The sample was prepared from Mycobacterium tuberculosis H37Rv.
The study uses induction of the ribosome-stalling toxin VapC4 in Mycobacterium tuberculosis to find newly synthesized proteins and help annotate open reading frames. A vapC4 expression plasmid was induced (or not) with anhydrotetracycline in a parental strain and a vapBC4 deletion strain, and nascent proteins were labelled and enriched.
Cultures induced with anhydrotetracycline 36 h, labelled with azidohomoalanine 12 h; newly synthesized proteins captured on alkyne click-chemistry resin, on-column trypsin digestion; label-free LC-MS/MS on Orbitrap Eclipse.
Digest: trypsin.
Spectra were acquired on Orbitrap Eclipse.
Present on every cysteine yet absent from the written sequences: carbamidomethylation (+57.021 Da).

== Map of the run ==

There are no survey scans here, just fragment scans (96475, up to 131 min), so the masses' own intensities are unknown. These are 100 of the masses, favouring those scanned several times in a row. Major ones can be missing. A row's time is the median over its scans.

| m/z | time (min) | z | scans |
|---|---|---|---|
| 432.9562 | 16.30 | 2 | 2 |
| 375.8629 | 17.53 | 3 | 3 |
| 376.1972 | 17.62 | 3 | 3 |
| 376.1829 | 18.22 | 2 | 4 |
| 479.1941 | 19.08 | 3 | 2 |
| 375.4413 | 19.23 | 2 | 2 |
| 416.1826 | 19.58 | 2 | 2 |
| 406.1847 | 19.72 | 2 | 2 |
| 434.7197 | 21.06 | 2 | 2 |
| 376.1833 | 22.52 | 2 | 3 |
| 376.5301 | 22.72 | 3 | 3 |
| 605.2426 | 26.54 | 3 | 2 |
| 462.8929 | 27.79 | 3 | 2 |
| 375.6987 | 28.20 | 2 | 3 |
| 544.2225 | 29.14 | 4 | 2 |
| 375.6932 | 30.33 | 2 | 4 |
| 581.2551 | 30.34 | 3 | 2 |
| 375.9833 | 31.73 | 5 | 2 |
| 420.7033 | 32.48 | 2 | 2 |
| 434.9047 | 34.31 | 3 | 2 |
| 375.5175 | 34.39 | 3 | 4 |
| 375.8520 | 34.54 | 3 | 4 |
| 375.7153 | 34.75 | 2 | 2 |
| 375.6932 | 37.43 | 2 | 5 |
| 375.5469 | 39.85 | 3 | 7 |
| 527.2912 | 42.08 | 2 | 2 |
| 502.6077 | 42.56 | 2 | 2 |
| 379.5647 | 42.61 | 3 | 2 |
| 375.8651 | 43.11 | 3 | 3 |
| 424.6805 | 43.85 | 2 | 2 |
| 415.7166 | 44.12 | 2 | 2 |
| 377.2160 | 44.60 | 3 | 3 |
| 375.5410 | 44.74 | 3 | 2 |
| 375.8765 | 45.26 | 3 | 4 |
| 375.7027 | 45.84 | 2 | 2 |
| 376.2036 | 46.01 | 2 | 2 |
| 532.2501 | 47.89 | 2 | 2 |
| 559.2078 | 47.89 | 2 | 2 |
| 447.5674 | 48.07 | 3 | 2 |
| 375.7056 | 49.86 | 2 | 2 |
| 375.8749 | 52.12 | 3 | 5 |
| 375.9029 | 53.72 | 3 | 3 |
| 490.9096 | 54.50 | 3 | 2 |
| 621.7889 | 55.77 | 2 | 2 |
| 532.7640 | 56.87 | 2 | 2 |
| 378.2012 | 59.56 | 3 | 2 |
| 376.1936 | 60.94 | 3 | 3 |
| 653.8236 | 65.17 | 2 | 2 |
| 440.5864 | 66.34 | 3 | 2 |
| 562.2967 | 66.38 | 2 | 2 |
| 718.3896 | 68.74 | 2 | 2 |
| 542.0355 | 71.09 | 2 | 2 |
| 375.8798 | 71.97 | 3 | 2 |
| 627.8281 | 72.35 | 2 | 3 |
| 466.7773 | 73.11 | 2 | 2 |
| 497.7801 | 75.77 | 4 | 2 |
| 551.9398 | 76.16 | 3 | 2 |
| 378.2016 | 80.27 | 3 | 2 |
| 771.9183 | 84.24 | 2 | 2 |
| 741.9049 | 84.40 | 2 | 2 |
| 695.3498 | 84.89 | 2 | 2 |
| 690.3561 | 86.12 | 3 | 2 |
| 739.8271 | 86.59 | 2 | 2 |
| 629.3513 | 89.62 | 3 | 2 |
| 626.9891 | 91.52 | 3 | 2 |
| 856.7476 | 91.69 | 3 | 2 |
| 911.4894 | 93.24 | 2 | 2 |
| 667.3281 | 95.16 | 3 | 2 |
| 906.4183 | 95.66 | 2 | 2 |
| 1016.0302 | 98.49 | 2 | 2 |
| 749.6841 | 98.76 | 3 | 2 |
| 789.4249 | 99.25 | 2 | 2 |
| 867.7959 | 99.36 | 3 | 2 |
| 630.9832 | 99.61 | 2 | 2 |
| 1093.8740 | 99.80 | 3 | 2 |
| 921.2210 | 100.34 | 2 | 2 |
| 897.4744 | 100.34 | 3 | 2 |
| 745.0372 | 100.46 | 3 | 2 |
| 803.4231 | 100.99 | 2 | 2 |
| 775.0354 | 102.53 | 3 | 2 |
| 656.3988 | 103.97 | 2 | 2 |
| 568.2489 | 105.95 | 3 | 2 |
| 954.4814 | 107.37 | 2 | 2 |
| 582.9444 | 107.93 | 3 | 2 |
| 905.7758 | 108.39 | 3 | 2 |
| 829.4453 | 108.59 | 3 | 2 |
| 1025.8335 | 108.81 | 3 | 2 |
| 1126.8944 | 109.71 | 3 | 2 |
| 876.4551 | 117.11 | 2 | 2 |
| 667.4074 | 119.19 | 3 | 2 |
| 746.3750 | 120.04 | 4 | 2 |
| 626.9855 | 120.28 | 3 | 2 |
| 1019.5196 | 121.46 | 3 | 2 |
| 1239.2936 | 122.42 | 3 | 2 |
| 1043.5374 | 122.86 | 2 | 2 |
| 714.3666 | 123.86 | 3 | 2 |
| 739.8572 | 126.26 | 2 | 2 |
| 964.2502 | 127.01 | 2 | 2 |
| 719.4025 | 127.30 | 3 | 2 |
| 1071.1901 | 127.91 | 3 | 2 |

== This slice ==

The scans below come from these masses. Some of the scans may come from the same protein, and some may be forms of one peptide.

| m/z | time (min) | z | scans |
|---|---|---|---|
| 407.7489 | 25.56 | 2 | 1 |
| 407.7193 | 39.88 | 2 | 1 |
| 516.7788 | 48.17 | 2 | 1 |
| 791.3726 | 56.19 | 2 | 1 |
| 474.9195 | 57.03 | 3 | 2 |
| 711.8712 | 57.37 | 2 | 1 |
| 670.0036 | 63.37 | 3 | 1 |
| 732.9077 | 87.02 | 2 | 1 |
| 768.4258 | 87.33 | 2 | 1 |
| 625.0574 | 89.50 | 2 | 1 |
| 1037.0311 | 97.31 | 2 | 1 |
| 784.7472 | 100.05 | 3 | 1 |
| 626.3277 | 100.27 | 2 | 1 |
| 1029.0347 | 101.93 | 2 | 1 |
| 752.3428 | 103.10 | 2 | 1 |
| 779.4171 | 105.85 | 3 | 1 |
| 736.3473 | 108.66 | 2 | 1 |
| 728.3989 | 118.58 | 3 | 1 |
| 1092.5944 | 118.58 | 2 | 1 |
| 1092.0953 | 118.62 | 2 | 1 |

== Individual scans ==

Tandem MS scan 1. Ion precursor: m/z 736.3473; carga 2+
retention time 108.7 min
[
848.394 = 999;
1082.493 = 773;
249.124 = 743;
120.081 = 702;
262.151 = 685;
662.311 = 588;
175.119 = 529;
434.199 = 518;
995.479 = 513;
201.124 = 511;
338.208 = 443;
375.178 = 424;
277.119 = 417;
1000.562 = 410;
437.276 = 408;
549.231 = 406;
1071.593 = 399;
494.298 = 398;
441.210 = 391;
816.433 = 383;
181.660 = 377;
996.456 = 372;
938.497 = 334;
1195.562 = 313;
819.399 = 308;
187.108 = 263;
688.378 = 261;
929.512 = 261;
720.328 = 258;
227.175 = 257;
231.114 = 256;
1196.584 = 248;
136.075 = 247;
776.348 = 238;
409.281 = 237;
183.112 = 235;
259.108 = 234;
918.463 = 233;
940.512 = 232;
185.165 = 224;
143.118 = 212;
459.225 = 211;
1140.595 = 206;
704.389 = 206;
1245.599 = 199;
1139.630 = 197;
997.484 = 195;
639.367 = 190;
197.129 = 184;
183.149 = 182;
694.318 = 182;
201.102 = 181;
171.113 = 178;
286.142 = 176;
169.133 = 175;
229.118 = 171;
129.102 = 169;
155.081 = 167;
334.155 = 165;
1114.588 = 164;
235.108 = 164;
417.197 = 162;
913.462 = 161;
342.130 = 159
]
Explained peaks:
175.119,y(1)
262.151,y(2)
434.199,y(4)
549.231,y(5)
662.311,y(6)
848.394,y(7)
1082.493,y(9)
1195.562,y(10)
277.119,b(2)
259.108,b(2)-H2O
459.225,b(4)-H2O
249.124,a(2)
286.142,internal LDG
120.081,imm. F
Possible peptides:
#1 EFLSFWLDGDSR (firm)
Protein: Probable reductase (Rv1869c, P95146)

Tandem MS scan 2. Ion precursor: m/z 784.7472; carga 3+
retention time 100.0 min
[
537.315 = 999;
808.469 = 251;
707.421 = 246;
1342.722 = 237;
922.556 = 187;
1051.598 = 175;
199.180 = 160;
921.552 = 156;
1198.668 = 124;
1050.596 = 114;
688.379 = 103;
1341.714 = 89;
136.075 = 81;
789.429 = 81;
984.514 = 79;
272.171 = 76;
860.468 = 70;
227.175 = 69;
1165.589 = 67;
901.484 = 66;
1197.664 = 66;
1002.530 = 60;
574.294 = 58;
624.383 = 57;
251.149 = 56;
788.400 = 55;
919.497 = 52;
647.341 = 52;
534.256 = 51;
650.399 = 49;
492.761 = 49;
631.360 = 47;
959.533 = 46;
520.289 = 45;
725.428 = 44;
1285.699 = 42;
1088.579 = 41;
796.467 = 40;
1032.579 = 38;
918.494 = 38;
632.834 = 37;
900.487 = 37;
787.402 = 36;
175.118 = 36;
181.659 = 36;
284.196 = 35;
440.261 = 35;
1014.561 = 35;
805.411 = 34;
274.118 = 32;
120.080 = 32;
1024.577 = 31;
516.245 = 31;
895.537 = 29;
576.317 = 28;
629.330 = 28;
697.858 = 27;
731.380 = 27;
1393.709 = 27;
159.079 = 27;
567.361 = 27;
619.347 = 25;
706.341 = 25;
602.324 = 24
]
Explained peaks:
175.118,y(1)
631.360,y(5)
688.379,y(6)
789.429,y(7)
860.468,y(8)
959.533,y(9)
1088.579,y(10)
251.149,b(2)
576.317,b(5)
788.400,b(7)
901.484,b(8)
1002.530,b(9)
1165.589,b(10)
632.834,b(11)++
1393.709,b(12)
567.361,y(5)-CH4SO
624.383,y(6)-CH4SO
725.428,y(7)-CH4SO
796.467,y(8)-CH4SO
895.537,y(9)-CH4SO
1024.577,y(10)-CH4SO
984.514,b(9)-H2O
492.761,b(9)-H2O++
574.294,b(10)-H2O++
136.075,imm. Y
Possible peptides:
#1 LHPDLPDLTYVEVATGPM(+15.99)VIR (firm)
Protein: Uncharacterized response regulatory protein Rv3143 (Rv3143, P9WGL7)
Likely co-fragmented peptide: LLGSFELTGIPPAPR, charge 2, m/z 784.45; its peaks: b(2) 227.175, y(2) 272.171, b(3) 284.196, y(4) 440.261, y(5) 537.315, b(6) 647.341, y(6) 650.399, y(7) 707.421, y(8) 808.469, b(9) 918.494, y(9) 921.552, y(10) 1050.596, y(11) 1197.664, y(13) 1341.714

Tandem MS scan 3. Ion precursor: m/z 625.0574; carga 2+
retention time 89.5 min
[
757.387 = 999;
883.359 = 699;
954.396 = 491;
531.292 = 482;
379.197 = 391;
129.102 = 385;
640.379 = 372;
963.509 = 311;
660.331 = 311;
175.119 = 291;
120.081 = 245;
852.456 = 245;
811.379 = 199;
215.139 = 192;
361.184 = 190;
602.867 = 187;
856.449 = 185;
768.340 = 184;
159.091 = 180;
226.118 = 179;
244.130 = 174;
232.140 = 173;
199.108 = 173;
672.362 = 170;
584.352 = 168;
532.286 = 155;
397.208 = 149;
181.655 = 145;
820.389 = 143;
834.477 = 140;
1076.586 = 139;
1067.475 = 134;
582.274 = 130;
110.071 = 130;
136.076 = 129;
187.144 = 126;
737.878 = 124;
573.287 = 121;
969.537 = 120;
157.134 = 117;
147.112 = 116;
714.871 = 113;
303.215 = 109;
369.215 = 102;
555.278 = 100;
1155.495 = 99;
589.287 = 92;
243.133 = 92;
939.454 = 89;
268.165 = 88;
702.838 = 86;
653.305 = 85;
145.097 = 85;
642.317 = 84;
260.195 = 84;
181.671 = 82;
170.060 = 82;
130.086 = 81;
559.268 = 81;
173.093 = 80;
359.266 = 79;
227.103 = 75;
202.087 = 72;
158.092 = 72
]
Explained peaks: no assignments
Possible peptides: unknown
Some peaks fit a peptide that may have been co-isolated: DRYFADDALSEDKLVPEGIEGR, charge 4, m/z 624.56; its peaks: y(1) 175.119, y(2) 232.140, y(3) 361.184, y(5) 531.292, b(5) 653.305, y(6) 660.331, y(7) 757.387, y(8) 856.449, b(7) 883.359, b(8) 954.396, y(9) 969.537, b(9) 1067.475

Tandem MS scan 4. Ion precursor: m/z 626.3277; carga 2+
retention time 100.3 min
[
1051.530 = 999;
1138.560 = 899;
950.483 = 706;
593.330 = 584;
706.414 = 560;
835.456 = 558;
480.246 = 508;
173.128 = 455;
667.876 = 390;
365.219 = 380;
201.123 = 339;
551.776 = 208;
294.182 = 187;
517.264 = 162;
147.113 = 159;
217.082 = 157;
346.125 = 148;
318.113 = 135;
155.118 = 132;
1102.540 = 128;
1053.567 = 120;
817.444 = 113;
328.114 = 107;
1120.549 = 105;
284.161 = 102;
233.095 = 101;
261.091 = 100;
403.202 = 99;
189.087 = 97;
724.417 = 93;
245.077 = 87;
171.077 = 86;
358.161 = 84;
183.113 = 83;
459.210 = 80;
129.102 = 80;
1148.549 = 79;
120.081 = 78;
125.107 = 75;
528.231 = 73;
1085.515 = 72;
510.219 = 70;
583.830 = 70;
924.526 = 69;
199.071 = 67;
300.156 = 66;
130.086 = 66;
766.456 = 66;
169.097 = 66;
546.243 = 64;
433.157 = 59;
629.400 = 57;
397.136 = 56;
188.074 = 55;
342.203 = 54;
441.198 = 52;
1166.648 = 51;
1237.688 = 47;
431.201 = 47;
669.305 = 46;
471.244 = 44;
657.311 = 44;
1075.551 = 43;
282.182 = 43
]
Explained peaks:
147.113,y(1)
294.182,y(2)
365.219,y(3)
480.246,y(4)
593.330,y(5)
706.414,y(6)
835.456,y(7)
950.483,y(8)
1051.530,y(9)
1138.560,y(10)
201.123,b(2)
546.243,b(5)
129.102,y(1)-H2O
130.086,y(1)-NH3
817.444,y(7)-H2O
517.264,y(9)-H2O++
1120.549,y(10)-H2O
183.113,b(2)-H2O
284.161,b(3)-H2O
528.231,b(5)-H2O
173.128,a(2)
171.077,internal ST-H2O
189.087,internal ST
199.071,internal TD-H2O
217.082,internal TD
245.077,internal DE
300.156,internal LDA
328.114,internal TDE-H2O
342.203,internal LLD
346.125,internal TDE
358.161,internal DEL
433.157,internal STDE
459.210,internal TDEL
471.244,internal DELL
120.081,imm. F
Possible peptides:
#1 LSTDELLDAFK (firm)
Protein: Large ribosomal subunit protein bL12 (rplL, P9WHE3)
Likely co-fragmented peptide: MEGIIPAIESAHAVAGALK, charge 3, m/z 626.68; its peaks: b(2) 261.091, b(3) 318.113, y(7) 629.400, y(8) 766.456, y(10) 924.526, y(11) 1053.567, y(12) 1166.648, y(13) 1237.688

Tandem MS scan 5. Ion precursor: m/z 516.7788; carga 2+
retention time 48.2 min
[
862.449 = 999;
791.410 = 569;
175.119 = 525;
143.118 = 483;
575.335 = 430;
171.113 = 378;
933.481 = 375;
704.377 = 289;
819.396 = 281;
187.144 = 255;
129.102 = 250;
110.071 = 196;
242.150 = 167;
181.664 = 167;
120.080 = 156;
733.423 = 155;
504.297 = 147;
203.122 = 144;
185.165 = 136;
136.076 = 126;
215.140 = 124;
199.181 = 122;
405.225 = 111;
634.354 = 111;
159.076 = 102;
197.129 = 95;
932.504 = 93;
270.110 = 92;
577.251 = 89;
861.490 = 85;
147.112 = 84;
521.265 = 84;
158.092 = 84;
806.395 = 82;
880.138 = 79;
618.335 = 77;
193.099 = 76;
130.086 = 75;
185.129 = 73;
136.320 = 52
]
Explained peaks:
175.119,y(1)
405.225,y(3)
504.297,y(4)
575.335,y(5)
704.377,y(6)
791.410,y(7)
862.449,y(8)
933.481,y(9)
171.113,b(2)
242.150,b(3)
158.092,y(1)-NH3
143.118,a(2)
159.076,internal AS
Possible peptides:
#1 VAASEAVMVR (firm)
Protein: Conserved protein (Rv1864c, P95151)

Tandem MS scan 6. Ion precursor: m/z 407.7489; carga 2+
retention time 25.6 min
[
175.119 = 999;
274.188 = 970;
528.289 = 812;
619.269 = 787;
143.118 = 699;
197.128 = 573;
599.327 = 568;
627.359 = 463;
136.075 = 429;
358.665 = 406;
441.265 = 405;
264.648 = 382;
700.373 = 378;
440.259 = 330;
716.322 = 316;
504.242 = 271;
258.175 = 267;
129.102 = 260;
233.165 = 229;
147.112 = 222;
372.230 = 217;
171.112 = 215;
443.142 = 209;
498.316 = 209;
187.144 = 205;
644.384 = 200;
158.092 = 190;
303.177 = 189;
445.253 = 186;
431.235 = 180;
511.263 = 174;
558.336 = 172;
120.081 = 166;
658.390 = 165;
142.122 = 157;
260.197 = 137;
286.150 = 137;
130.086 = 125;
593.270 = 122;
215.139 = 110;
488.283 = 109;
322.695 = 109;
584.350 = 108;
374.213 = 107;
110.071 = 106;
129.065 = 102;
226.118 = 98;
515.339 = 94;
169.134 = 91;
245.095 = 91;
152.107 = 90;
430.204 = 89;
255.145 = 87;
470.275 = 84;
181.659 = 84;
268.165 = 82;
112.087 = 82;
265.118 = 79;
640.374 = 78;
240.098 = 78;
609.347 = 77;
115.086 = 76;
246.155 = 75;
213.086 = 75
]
Explained peaks:
175.119,y(1)
515.339,y(4)
258.175,y(4)++
644.384,y(5)
322.695,y(5)++
372.230,y(6)++
171.112,b(2)
640.374,b(6)
158.092,y(1)-NH3
498.316,y(4)-NH3
627.359,y(5)-NH3
143.118,a(2)
112.087,imm. R-NH3
Possible peptides:
#1 AVEALRR (speculative)
Protein: Probable reductase (Rv1869c, P95146), if the peptide is right
Likely co-fragmented peptide: LTAPQQR, charge 2, m/z 407.23; its peaks: b(2) 215.139, y(2) 303.177, y(3) 431.235, y(4) 528.289, y(5) 599.327, y(6) 700.373

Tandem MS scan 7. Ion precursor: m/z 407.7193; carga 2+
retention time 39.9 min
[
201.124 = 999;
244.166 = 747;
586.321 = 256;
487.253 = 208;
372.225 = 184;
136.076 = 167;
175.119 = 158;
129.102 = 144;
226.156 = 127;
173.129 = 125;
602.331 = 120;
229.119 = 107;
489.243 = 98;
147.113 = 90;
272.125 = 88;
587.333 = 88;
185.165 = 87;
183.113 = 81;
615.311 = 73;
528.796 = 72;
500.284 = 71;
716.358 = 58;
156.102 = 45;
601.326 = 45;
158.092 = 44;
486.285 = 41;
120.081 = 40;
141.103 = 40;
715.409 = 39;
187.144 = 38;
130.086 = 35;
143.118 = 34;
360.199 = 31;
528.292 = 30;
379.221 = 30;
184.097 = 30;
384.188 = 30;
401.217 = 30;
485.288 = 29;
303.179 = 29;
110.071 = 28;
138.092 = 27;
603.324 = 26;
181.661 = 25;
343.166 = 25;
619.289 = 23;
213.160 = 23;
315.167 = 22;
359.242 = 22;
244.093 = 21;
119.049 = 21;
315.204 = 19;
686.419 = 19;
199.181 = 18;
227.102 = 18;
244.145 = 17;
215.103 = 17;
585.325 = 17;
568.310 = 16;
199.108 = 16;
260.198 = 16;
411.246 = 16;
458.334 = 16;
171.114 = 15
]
Explained peaks:
147.113,y(1)
244.166,y(2)
315.204,y(3)
372.225,y(4)
487.253,y(5)
586.321,y(6)
229.119,b(2)
129.102,y(1)-H2O
130.086,y(1)-NH3
226.156,y(2)-H2O
568.310,y(6)-H2O
201.124,a(2)
185.165,internal LV-CO
213.160,internal LV
215.103,internal VD
244.093,internal DGA
272.125,internal VDG
Possible peptides:
#1 DLVDGAPK (firm)
Protein: Large ribosomal subunit protein bL12 (rplL, P9WHE3)

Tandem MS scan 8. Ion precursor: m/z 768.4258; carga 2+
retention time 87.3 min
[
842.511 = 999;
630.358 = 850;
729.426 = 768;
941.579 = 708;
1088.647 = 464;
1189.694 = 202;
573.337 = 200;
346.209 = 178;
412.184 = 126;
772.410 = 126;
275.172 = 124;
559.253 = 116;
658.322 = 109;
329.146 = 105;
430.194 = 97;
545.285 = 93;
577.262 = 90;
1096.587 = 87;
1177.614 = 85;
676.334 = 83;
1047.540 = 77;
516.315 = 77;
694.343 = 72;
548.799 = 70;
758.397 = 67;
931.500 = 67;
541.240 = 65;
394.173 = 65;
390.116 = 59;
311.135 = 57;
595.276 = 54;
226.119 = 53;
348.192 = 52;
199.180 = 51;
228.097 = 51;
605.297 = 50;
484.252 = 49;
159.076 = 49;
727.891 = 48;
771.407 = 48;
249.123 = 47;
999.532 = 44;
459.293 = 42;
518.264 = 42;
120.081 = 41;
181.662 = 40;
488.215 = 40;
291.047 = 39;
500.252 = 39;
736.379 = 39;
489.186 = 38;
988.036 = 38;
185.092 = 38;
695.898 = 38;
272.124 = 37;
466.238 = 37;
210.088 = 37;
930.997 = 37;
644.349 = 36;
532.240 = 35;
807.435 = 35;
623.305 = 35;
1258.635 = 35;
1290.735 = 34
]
Explained peaks:
275.172,y(3)
346.209,y(4)
459.293,y(5)
516.315,y(6)
573.337,y(7)
630.358,y(8)
729.426,y(9)
842.511,y(10)
941.579,y(11)
1088.647,y(12)
1189.694,y(13)
1290.735,y(14)
159.076,b(2)
595.276,b(6)
694.343,b(7)
228.097,b(3)-H2O
329.146,b(4)-H2O
430.194,b(5)-H2O
577.262,b(6)-H2O
676.334,b(7)-H2O
249.123,internal TF
348.192,internal TFV
120.081,imm. F
Possible peptides:
#1 ASSTTFVIVGGGLAGAK (firm)
Protein: Probable reductase (Rv1869c, P95146)

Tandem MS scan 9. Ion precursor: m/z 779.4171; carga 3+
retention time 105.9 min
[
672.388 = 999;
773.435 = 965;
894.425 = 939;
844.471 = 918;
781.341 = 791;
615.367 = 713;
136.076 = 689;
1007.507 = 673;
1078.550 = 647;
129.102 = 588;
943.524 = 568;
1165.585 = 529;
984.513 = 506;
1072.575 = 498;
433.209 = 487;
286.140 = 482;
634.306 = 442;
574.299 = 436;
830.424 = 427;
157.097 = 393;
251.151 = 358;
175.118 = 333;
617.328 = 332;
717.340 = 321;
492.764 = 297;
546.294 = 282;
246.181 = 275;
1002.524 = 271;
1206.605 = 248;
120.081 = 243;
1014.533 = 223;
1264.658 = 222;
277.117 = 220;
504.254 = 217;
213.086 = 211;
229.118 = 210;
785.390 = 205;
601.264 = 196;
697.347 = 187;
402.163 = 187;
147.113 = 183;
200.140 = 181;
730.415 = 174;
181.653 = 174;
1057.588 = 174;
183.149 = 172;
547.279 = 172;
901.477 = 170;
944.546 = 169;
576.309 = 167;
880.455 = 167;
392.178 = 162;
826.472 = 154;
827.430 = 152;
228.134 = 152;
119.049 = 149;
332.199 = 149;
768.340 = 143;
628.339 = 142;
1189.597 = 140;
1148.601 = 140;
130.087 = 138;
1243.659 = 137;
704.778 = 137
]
Compared with scan 2, the neutral mass is about 15.99 Da lighter. The peaks in common include scan 2's b(2), b(5), b(8), b(9), b(10) and y(1). Shifted by that mass: scan 2's y(5) to 615.367, y(6) to 672.388, y(7) to 773.435, y(8) to 844.471, y(9) to 943.524.
Explained peaks:
175.118,y(1)
615.367,y(5)
672.388,y(6)
773.435,y(7)
844.471,y(8)
943.524,y(9)
1072.575,y(10)
251.151,b(2)
576.309,b(5)
901.477,b(8)
1002.524,b(9)
1165.585,b(10)
1264.658,b(11)
697.347,b(12)++
826.472,y(8)-H2O
827.430,y(8)-NH3
984.513,b(9)-H2O
492.764,b(9)-H2O++
574.299,b(10)-H2O++
213.086,internal PD
229.118,internal DL
392.178,internal YVE
136.076,imm. Y
Possible peptides:
#1 LHPDLPDLTYVEVATGPMVIR (firm)
Protein: Uncharacterized response regulatory protein Rv3143 (Rv3143, P9WGL7)
Likely co-fragmented peptide: GVEFIAINTDAQALLM(+15.99)SDADVK, charge 3, m/z 779.73; its peaks: y(1) 147.113, b(2) 157.097, y(2) 246.181, b(3) 286.140, b(4) 433.209, b(5) 546.294, b(6) 617.328, y(6) 634.306, b(7) 730.415, y(7) 781.341, y(8) 894.425, y(9) 1007.507, y(10) 1078.550, y(11) 1206.605

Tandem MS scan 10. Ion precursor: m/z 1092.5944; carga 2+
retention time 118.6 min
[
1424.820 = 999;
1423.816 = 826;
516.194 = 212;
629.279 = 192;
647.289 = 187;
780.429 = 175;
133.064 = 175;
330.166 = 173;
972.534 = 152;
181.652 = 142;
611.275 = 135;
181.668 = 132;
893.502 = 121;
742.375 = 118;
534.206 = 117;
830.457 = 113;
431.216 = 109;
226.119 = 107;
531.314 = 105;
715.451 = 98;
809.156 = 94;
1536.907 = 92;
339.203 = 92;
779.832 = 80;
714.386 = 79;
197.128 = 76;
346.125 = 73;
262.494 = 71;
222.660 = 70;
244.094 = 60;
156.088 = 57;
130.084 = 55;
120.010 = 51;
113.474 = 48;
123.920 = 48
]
Explained peaks:
531.314,y(5)
830.457,y(8)
972.534,y(10)
1423.816,y(14)
1536.907,y(15)
534.206,b(5)
647.289,b(6)
130.084,y(1)-NH3
516.194,b(5)-H2O
629.279,b(6)-H2O
742.375,b(7)-H2O
330.166,internal SEL
339.203,internal LPQ
346.125,internal ESE
1424.820,y(14) 13C
Possible peptides:
#1 TSESELLPQLLAADALAAELK at M+1 (good)
Protein: Conserved protein (Rv1864c, P95151)

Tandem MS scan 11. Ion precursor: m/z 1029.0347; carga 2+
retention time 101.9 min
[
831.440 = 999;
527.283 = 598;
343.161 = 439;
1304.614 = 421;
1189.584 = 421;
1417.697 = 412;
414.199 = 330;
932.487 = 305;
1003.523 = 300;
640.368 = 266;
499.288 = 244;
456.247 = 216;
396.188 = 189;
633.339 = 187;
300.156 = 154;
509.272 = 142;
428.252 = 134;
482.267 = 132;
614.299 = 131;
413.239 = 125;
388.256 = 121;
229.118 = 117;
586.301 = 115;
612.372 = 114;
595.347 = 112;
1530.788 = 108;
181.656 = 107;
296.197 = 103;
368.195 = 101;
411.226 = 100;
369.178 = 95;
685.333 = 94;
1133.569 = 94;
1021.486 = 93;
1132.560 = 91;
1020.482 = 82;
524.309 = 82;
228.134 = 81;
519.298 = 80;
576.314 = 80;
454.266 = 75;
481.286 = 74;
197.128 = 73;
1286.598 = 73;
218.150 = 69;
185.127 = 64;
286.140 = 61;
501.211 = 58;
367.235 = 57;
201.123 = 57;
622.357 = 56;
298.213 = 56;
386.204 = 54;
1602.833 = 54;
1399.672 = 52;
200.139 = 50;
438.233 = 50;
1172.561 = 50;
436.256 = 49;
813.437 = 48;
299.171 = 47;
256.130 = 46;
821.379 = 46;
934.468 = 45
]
Explained peaks:
218.150,y(2)
388.256,y(4)
519.298,y(5)
576.314,y(6)
633.339,y(7)
831.440,y(9)
932.487,y(10)
1003.523,y(11)
1132.560,y(12)
1189.584,y(13)
1304.614,y(14)
1417.697,y(15)
1530.788,y(16)
228.134,b(3)
343.161,b(4)
456.247,b(5)
527.283,b(6)
640.368,b(7)
201.123,y(2)-NH3
813.437,y(9)-H2O
1172.561,y(13)-NH3
1286.598,y(14)-H2O
1399.672,y(15)-H2O
438.233,b(5)-H2O
509.272,b(6)-H2O
622.357,b(7)-H2O
200.139,a(3)
428.252,a(5)
499.288,a(6)
612.372,a(7)
185.127,internal LA
229.118,internal ID
286.140,internal GID
298.213,internal LAI
300.156,internal DLA
413.239,internal IDLA
501.211,internal PTGGMG
Possible peptides:
#1 GGIDLAILDGEATPTGGMGIAK (firm)
Protein: Uncharacterized response regulatory protein Rv3143 (Rv3143, P9WGL7)
Likely co-fragmented peptide: SAPVVVLEQLSIDESDQVK, charge 2, m/z 1028.55; its peaks: b(3) 256.130, b(5) 454.266, y(9) 1020.482, y(10) 1133.569, y(14) 1602.833

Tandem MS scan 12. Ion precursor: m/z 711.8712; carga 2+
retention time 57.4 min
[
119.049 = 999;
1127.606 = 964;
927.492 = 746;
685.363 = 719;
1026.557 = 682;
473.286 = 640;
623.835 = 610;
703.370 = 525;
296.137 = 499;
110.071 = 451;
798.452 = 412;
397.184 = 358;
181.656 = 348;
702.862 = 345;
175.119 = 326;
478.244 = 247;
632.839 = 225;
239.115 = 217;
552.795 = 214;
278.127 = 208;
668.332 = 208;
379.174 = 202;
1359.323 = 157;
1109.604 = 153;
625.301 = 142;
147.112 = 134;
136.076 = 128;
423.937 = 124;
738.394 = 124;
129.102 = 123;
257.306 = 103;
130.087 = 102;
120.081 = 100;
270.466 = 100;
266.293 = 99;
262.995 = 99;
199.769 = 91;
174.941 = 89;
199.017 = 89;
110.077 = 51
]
Explained peaks:
175.119,y(1)
473.286,y(5)
685.363,y(7)
798.452,y(8)
927.492,y(9)
1026.557,y(10)
1127.606,y(11)
632.839,y(12)++
296.137,b(3)
397.184,b(4)
625.301,b(6)
668.332,y(7)-NH3
1109.604,y(11)-H2O
623.835,y(12)-H2O++
278.127,b(3)-H2O
379.174,b(4)-H2O
478.244,b(5)-H2O
702.862,precursor-H2O++
703.370,precursor-NH3++
239.115,internal HT
110.071,imm. H
Possible peptides:
#1 SAHTVELPDGAAVR (firm)
Protein: Probable reductase (Rv1869c, P95146)

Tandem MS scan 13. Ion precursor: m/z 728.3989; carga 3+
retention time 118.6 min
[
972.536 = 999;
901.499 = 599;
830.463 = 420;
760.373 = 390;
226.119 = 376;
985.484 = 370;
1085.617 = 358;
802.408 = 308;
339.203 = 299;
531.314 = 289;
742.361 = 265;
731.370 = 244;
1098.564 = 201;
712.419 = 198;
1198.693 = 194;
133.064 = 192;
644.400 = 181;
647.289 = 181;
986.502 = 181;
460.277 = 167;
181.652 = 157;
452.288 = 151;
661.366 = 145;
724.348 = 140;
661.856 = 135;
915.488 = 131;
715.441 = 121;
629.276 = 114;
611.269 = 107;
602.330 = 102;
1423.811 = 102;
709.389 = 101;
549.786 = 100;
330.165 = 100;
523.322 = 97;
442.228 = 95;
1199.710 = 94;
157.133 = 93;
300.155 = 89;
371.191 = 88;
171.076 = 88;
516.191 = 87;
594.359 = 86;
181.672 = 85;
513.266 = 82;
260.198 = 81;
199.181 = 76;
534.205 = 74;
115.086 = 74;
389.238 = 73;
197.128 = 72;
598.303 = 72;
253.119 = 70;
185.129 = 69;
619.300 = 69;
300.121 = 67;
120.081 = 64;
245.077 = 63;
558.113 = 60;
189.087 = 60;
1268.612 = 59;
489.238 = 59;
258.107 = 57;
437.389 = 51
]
Explained peaks:
260.198,y(2)
389.238,y(3)
460.277,y(4)
531.314,y(5)
644.400,y(6)
715.441,y(7)
830.463,y(8)
901.499,y(9)
972.536,y(10)
1085.617,y(11)
1423.811,y(14)
712.419,y(14)++
189.087,b(2)
534.205,b(5)
647.289,b(6)
760.373,b(7)
985.484,b(9)
1098.564,b(10)
171.076,b(2)-H2O
300.121,b(3)-H2O
516.191,b(5)-H2O
629.276,b(6)-H2O
742.361,b(7)-H2O
157.133,internal LA-CO
185.129,internal LA
226.119,internal PQ
258.107,internal AAD
330.165,internal SEL
339.203,internal LPQ
452.288,internal LLPQ
523.322,internal PQLLA
594.359,internal PQLLAA
Possible peptides:
#1 TSESELLPQLLAADALAAELK (firm)
Protein: Conserved protein (Rv1864c, P95151)
Likely co-fragmented peptide: ADLAAAQQALDEALAEIDQAR, charge 3, m/z 728.37; its peaks: b(3) 300.155, b(4) 371.191, b(5) 442.228, y(4) 489.238, b(6) 513.266, y(5) 602.330, y(6) 731.370, y(7) 802.408, y(8) 915.488, b(13) 1268.612

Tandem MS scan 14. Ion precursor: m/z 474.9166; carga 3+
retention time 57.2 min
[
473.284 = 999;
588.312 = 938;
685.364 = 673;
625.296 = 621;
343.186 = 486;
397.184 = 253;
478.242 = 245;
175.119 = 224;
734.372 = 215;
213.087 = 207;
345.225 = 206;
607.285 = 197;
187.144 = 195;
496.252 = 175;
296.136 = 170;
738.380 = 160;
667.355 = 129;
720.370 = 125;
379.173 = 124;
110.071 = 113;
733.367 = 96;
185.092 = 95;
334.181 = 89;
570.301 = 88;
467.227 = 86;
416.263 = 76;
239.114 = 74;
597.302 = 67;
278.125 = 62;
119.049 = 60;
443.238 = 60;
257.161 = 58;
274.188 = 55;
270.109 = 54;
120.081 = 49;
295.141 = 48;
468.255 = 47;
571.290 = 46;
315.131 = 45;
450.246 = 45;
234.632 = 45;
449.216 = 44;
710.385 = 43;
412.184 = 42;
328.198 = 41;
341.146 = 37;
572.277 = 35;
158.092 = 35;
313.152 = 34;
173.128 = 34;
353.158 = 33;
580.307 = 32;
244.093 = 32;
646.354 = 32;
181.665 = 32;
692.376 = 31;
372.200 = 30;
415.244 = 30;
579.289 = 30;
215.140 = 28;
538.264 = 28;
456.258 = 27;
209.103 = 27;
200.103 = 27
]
Same neutral mass as scan 12, at another charge and at about the same time. Shared peaks include scan 12's b(3), b(4), b(6), y(1), y(5) and y(7).
Explained peaks:
175.119,y(1)
274.188,y(2)
345.225,y(3)
416.263,y(4)
473.284,y(5)
588.312,y(6)
685.364,y(7)
343.186,y(7)++
296.136,b(3)
397.184,b(4)
496.252,b(5)
625.296,b(6)
313.152,b(6)++
738.380,b(7)
158.092,y(1)-NH3
257.161,y(2)-NH3
328.198,y(3)-NH3
456.258,y(5)-NH3
570.301,y(6)-H2O
571.290,y(6)-NH3
667.355,y(7)-H2O
334.181,y(7)-H2O++
278.125,b(3)-H2O
379.173,b(4)-H2O
478.242,b(5)-H2O
607.285,b(6)-H2O
720.370,b(7)-H2O
468.255,a(5)
597.302,a(6)
710.385,a(7)
185.092,internal PD-CO
200.103,internal GAA
209.103,internal AH
213.087,internal PD
239.114,internal HT
244.093,internal DGA
270.109,internal PDG
315.131,internal DGAA
341.146,internal PDGA
412.184,internal PDGAA
467.227,internal HTVE
110.071,imm. H
Possible peptides:
#1 SAHTVELPDGAAVR (firm)
Protein: Probable reductase (Rv1869c, P95146)

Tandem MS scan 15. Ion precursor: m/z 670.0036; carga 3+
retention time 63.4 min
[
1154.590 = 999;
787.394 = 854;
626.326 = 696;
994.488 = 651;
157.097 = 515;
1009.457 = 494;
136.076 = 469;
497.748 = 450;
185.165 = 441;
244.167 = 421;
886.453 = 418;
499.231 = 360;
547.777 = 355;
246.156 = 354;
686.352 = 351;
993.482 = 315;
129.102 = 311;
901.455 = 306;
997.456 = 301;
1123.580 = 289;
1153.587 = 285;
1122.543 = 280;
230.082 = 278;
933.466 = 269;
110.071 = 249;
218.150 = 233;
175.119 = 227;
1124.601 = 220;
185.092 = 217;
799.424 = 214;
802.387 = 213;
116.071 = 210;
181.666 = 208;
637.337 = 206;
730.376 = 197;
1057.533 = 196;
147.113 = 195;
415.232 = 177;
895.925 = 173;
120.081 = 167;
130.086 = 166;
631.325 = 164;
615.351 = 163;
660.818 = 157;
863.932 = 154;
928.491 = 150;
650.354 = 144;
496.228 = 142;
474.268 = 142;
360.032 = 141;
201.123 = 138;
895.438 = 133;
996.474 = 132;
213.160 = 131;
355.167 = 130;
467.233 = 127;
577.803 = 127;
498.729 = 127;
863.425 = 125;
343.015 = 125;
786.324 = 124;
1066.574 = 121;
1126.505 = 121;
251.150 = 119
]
Explained peaks:
147.113,y(1)
244.167,y(2)
415.232,y(4)
615.351,y(6)
730.376,y(7)
787.394,y(8)
886.453,y(9)
650.354,y(14)++
1009.457,b(12)
1122.543,b(13)
129.102,y(1)-H2O
130.086,y(1)-NH3
496.228,b(12)-H2O++
110.071,imm. H
Possible peptides:
#1 APGSMHAGVGSGLVGDTVGNPK (good)
Protein: Conserved protein (Rv1864c, P95151)

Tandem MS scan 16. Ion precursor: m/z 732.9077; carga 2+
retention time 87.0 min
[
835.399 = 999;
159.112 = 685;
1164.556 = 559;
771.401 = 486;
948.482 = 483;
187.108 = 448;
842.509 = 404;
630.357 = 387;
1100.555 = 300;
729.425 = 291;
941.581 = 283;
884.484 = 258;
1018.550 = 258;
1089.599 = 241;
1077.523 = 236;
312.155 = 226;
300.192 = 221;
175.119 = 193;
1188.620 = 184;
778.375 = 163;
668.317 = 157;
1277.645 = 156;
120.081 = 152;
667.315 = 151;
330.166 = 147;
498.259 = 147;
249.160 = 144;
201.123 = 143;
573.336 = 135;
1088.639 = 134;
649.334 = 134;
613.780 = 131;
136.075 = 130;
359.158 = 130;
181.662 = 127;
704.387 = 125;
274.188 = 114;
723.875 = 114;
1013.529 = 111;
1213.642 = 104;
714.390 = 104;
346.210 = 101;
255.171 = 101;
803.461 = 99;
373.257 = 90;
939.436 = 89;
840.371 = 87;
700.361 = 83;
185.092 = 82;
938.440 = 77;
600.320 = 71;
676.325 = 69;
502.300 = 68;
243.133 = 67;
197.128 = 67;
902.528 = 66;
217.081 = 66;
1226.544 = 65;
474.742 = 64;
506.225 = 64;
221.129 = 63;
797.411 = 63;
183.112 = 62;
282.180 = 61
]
Compared with scan 8, this peptide measures about 71.04 Da lighter. Recurring here: scan 8's y(4), y(7), y(8), y(9), y(10), y(11) and y(12).
Explained peaks:
346.210,y(4)
573.336,y(7)
630.357,y(8)
729.425,y(9)
842.509,y(10)
941.581,y(11)
1088.639,y(12)
201.123,y(2)-NH3
359.158,b(4)-H2O
506.225,b(5)-H2O
120.081,imm. F
Possible peptides:
#1 SSTTFVIVGGGLAGAK (good)
Protein: Probable reductase (Rv1869c, P95146)

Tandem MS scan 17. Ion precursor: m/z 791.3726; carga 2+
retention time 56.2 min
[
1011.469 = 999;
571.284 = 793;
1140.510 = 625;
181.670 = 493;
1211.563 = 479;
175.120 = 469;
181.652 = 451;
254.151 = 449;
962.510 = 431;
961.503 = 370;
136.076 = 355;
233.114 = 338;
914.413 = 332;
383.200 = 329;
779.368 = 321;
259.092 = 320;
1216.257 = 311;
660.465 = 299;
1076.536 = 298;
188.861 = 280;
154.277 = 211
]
Explained peaks:
233.114,y(2)
914.413,y(9)
1011.469,y(10)
571.284,b(5)
383.200,b(7)++
961.503,b(9)
1076.536,b(10)
962.510,b(9) 13C
Possible peptides:
#1 ERTPSPPPVDSADDV (good)
Protein: Conserved protein (Rv1864c, P95151)

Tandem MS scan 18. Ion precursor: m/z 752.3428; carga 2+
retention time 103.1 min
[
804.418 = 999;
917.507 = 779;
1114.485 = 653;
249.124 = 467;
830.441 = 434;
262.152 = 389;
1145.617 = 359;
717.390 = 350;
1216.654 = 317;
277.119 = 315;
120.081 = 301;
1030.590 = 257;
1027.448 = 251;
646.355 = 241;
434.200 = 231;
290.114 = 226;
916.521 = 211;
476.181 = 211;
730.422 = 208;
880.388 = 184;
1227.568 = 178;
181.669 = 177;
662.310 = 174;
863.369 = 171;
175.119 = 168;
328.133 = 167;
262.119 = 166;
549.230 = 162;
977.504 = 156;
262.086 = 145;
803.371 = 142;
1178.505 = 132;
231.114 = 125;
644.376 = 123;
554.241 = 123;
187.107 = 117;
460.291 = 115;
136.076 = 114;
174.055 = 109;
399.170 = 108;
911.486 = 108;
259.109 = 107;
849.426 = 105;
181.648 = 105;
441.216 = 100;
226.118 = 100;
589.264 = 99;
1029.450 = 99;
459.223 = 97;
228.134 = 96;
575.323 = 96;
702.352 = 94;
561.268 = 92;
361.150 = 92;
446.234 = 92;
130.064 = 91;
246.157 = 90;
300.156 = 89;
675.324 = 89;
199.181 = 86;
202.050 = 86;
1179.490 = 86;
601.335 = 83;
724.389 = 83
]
Against scan 1, the neutral mass is about 31.99 Da heavier. The peaks in common include that scan's b(2), y(1), y(2), y(4), y(5) and y(6). Shifted by that mass: that scan's y(7) to 880.388, y(9) to 1114.485, y(10) to 1227.568.
Explained peaks:
175.119,y(1)
262.152,y(2)
434.200,y(4)
549.230,y(5)
662.310,y(6)
880.388,y(7)
1027.448,y(8)
1114.485,y(9)
1227.568,y(10)
277.119,b(2)
863.369,y(7)-NH3
259.109,b(2)-H2O
459.223,b(4)-H2O
249.124,a(2)
120.081,imm. F
Possible peptides:
#1 EFLSFW(+31.99)LDGDSR (good)
Protein: Probable reductase (Rv1869c, P95146)

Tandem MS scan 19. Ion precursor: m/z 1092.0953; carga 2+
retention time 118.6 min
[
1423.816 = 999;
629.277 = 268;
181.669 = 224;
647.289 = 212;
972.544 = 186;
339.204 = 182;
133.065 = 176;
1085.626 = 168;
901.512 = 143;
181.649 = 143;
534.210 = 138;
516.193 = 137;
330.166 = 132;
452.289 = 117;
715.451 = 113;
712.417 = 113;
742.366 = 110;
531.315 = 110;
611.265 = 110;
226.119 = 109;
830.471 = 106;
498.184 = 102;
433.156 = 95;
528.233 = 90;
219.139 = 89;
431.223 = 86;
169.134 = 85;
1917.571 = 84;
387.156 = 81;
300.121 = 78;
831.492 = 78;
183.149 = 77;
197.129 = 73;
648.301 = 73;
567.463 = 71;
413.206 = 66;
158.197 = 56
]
The same neutral mass as scan 13, at another charge and at about the same time. Recurring here: that scan's y(5), y(7), y(8), y(9), y(10), y(11), y(14) and y(14)++.
Explained peaks:
531.315,y(5)
715.451,y(7)
830.471,y(8)
901.512,y(9)
972.544,y(10)
1085.626,y(11)
1423.816,y(14)
712.417,y(14)++
534.210,b(5)
647.289,b(6)
300.121,b(3)-H2O
387.156,b(4)-H2O
516.193,b(5)-H2O
629.277,b(6)-H2O
742.366,b(7)-H2O
226.119,internal PQ
330.166,internal SEL
339.204,internal LPQ
452.289,internal LLPQ
Possible peptides:
#1 TSESELLPQLLAADALAAELK (good)
Protein: Conserved protein (Rv1864c, P95151)

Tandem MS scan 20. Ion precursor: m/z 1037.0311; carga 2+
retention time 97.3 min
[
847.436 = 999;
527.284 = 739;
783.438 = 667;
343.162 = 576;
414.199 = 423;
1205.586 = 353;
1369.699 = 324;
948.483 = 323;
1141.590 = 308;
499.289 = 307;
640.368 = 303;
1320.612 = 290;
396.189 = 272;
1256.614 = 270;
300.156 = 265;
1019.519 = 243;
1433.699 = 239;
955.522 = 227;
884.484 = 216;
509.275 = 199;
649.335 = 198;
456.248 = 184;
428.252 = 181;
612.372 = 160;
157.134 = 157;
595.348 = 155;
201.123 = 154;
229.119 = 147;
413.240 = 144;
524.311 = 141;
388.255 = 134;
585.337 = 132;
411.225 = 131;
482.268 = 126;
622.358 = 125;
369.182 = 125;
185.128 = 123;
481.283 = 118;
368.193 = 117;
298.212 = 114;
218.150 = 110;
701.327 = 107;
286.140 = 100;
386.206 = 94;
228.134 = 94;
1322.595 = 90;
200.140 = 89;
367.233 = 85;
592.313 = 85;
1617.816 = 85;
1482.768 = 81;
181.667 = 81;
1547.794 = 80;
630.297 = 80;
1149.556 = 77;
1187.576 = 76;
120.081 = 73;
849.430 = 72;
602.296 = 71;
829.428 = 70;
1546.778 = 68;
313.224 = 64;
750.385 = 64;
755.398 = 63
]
Relative to scan 11, the neutral mass is about 15.99 Da heavier. Shared peaks include that scan's b(3), b(4), b(5), b(6), b(7), y(2) and y(4). Shifted by that mass: that scan's y(6) to 592.313, y(7) to 649.335, y(9) to 847.436, y(10) to 948.483, y(11) to 1019.519.
Explained peaks:
218.150,y(2)
388.255,y(4)
592.313,y(6)
649.335,y(7)
750.385,y(8)
847.436,y(9)
948.483,y(10)
1019.519,y(11)
1205.586,y(13)
1320.612,y(14)
1433.699,y(15)
1546.778,y(16)
1617.816,y(17)
228.134,b(3)
343.162,b(4)
456.248,b(5)
527.284,b(6)
640.368,b(7)
201.123,y(2)-NH3
313.224,y(3)-H2O
585.337,y(7)-CH4SO
783.438,y(9)-CH4SO
829.428,y(9)-H2O
884.484,y(10)-CH4SO
955.522,y(11)-CH4SO
1141.590,y(13)-CH4SO
1187.576,y(13)-H2O
1256.614,y(14)-CH4SO
1369.699,y(15)-CH4SO
509.275,b(6)-H2O
622.358,b(7)-H2O
200.140,a(3)
428.252,a(5)
499.289,a(6)
612.372,a(7)
157.134,internal LA-CO
185.128,internal LA
229.119,internal ID
286.140,internal GID
298.212,internal LAI
300.156,internal DLA
413.240,internal IDLA
1547.794,y(16) 13C
Possible peptides:
#1 GGIDLAILDGEATPTGGM(+15.99)GIAK (firm)
Protein: Uncharacterized response regulatory protein Rv3143 (Rv3143, P9WGL7)

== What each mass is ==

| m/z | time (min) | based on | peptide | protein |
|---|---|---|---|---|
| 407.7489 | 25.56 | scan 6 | AVEALRR (only a guess) | Probable reductase (P95146), if the peptide is right |
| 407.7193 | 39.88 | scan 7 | DLVDGAPK | rplL |
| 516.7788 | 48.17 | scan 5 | VAASEAVMVR | Conserved protein (P95151) |
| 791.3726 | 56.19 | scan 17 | ERTPSPPPVDSADDV | Conserved protein (P95151) |
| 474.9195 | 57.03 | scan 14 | SAHTVELPDGAAVR | Probable reductase (P95146) |
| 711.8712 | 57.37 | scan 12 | SAHTVELPDGAAVR | Probable reductase (P95146) |
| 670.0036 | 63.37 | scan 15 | APGSMHAGVGSGLVGDTVGNPK | Conserved protein (P95151) |
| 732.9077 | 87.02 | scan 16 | SSTTFVIVGGGLAGAK | Probable reductase (P95146) |
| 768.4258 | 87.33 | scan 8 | ASSTTFVIVGGGLAGAK | Probable reductase (P95146) |
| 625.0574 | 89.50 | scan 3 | unknown | - |
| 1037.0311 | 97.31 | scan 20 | GGIDLAILDGEATPTGGM(+15.99)GIAK | Rv3143 |
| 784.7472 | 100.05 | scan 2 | LHPDLPDLTYVEVATGPM(+15.99)VIR | Rv3143 |
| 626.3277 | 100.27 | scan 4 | LSTDELLDAFK | rplL |
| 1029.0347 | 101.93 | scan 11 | GGIDLAILDGEATPTGGMGIAK | Rv3143 |
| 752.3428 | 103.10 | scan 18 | EFLSFW(+31.99)LDGDSR | Probable reductase (P95146) |
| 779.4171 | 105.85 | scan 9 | LHPDLPDLTYVEVATGPMVIR | Rv3143 |
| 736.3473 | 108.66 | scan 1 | EFLSFWLDGDSR | Probable reductase (P95146) |
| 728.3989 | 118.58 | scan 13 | TSESELLPQLLAADALAAELK | Conserved protein (P95151) |
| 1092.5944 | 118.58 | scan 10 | TSESELLPQLLAADALAAELK at M+1 | Conserved protein (P95151) |
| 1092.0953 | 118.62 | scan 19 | TSESELLPQLLAADALAAELK | Conserved protein (P95151) |

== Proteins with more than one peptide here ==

- Scans 1, 8, 12, 14, 16 and 18: 4 peptides of Probable reductase (Rv1869c, P95146). These scans cover residues 2-18, 89-102 and 356-367 of its 411 residues. Scan 6 may belong here too.
- Scans 2, 9, 11 and 20: 2 peptides of Uncharacterized response regulatory protein Rv3143 (Rv3143, P9WGL7). These scans cover residues 31-51 and 56-77 of its 133 residues.
- Scans 4 and 7: 2 peptides of Large ribosomal subunit protein bL12 (rplL, P9WHE3). These scans cover residues 4-14 and 95-102 of its 130 residues.
- Scans 5, 10, 13, 15, 17 and 19: 4 peptides of Conserved protein (Rv1864c, P95151). These scans cover residues 50-81, 212-232 and 237-251 of its 251 residues.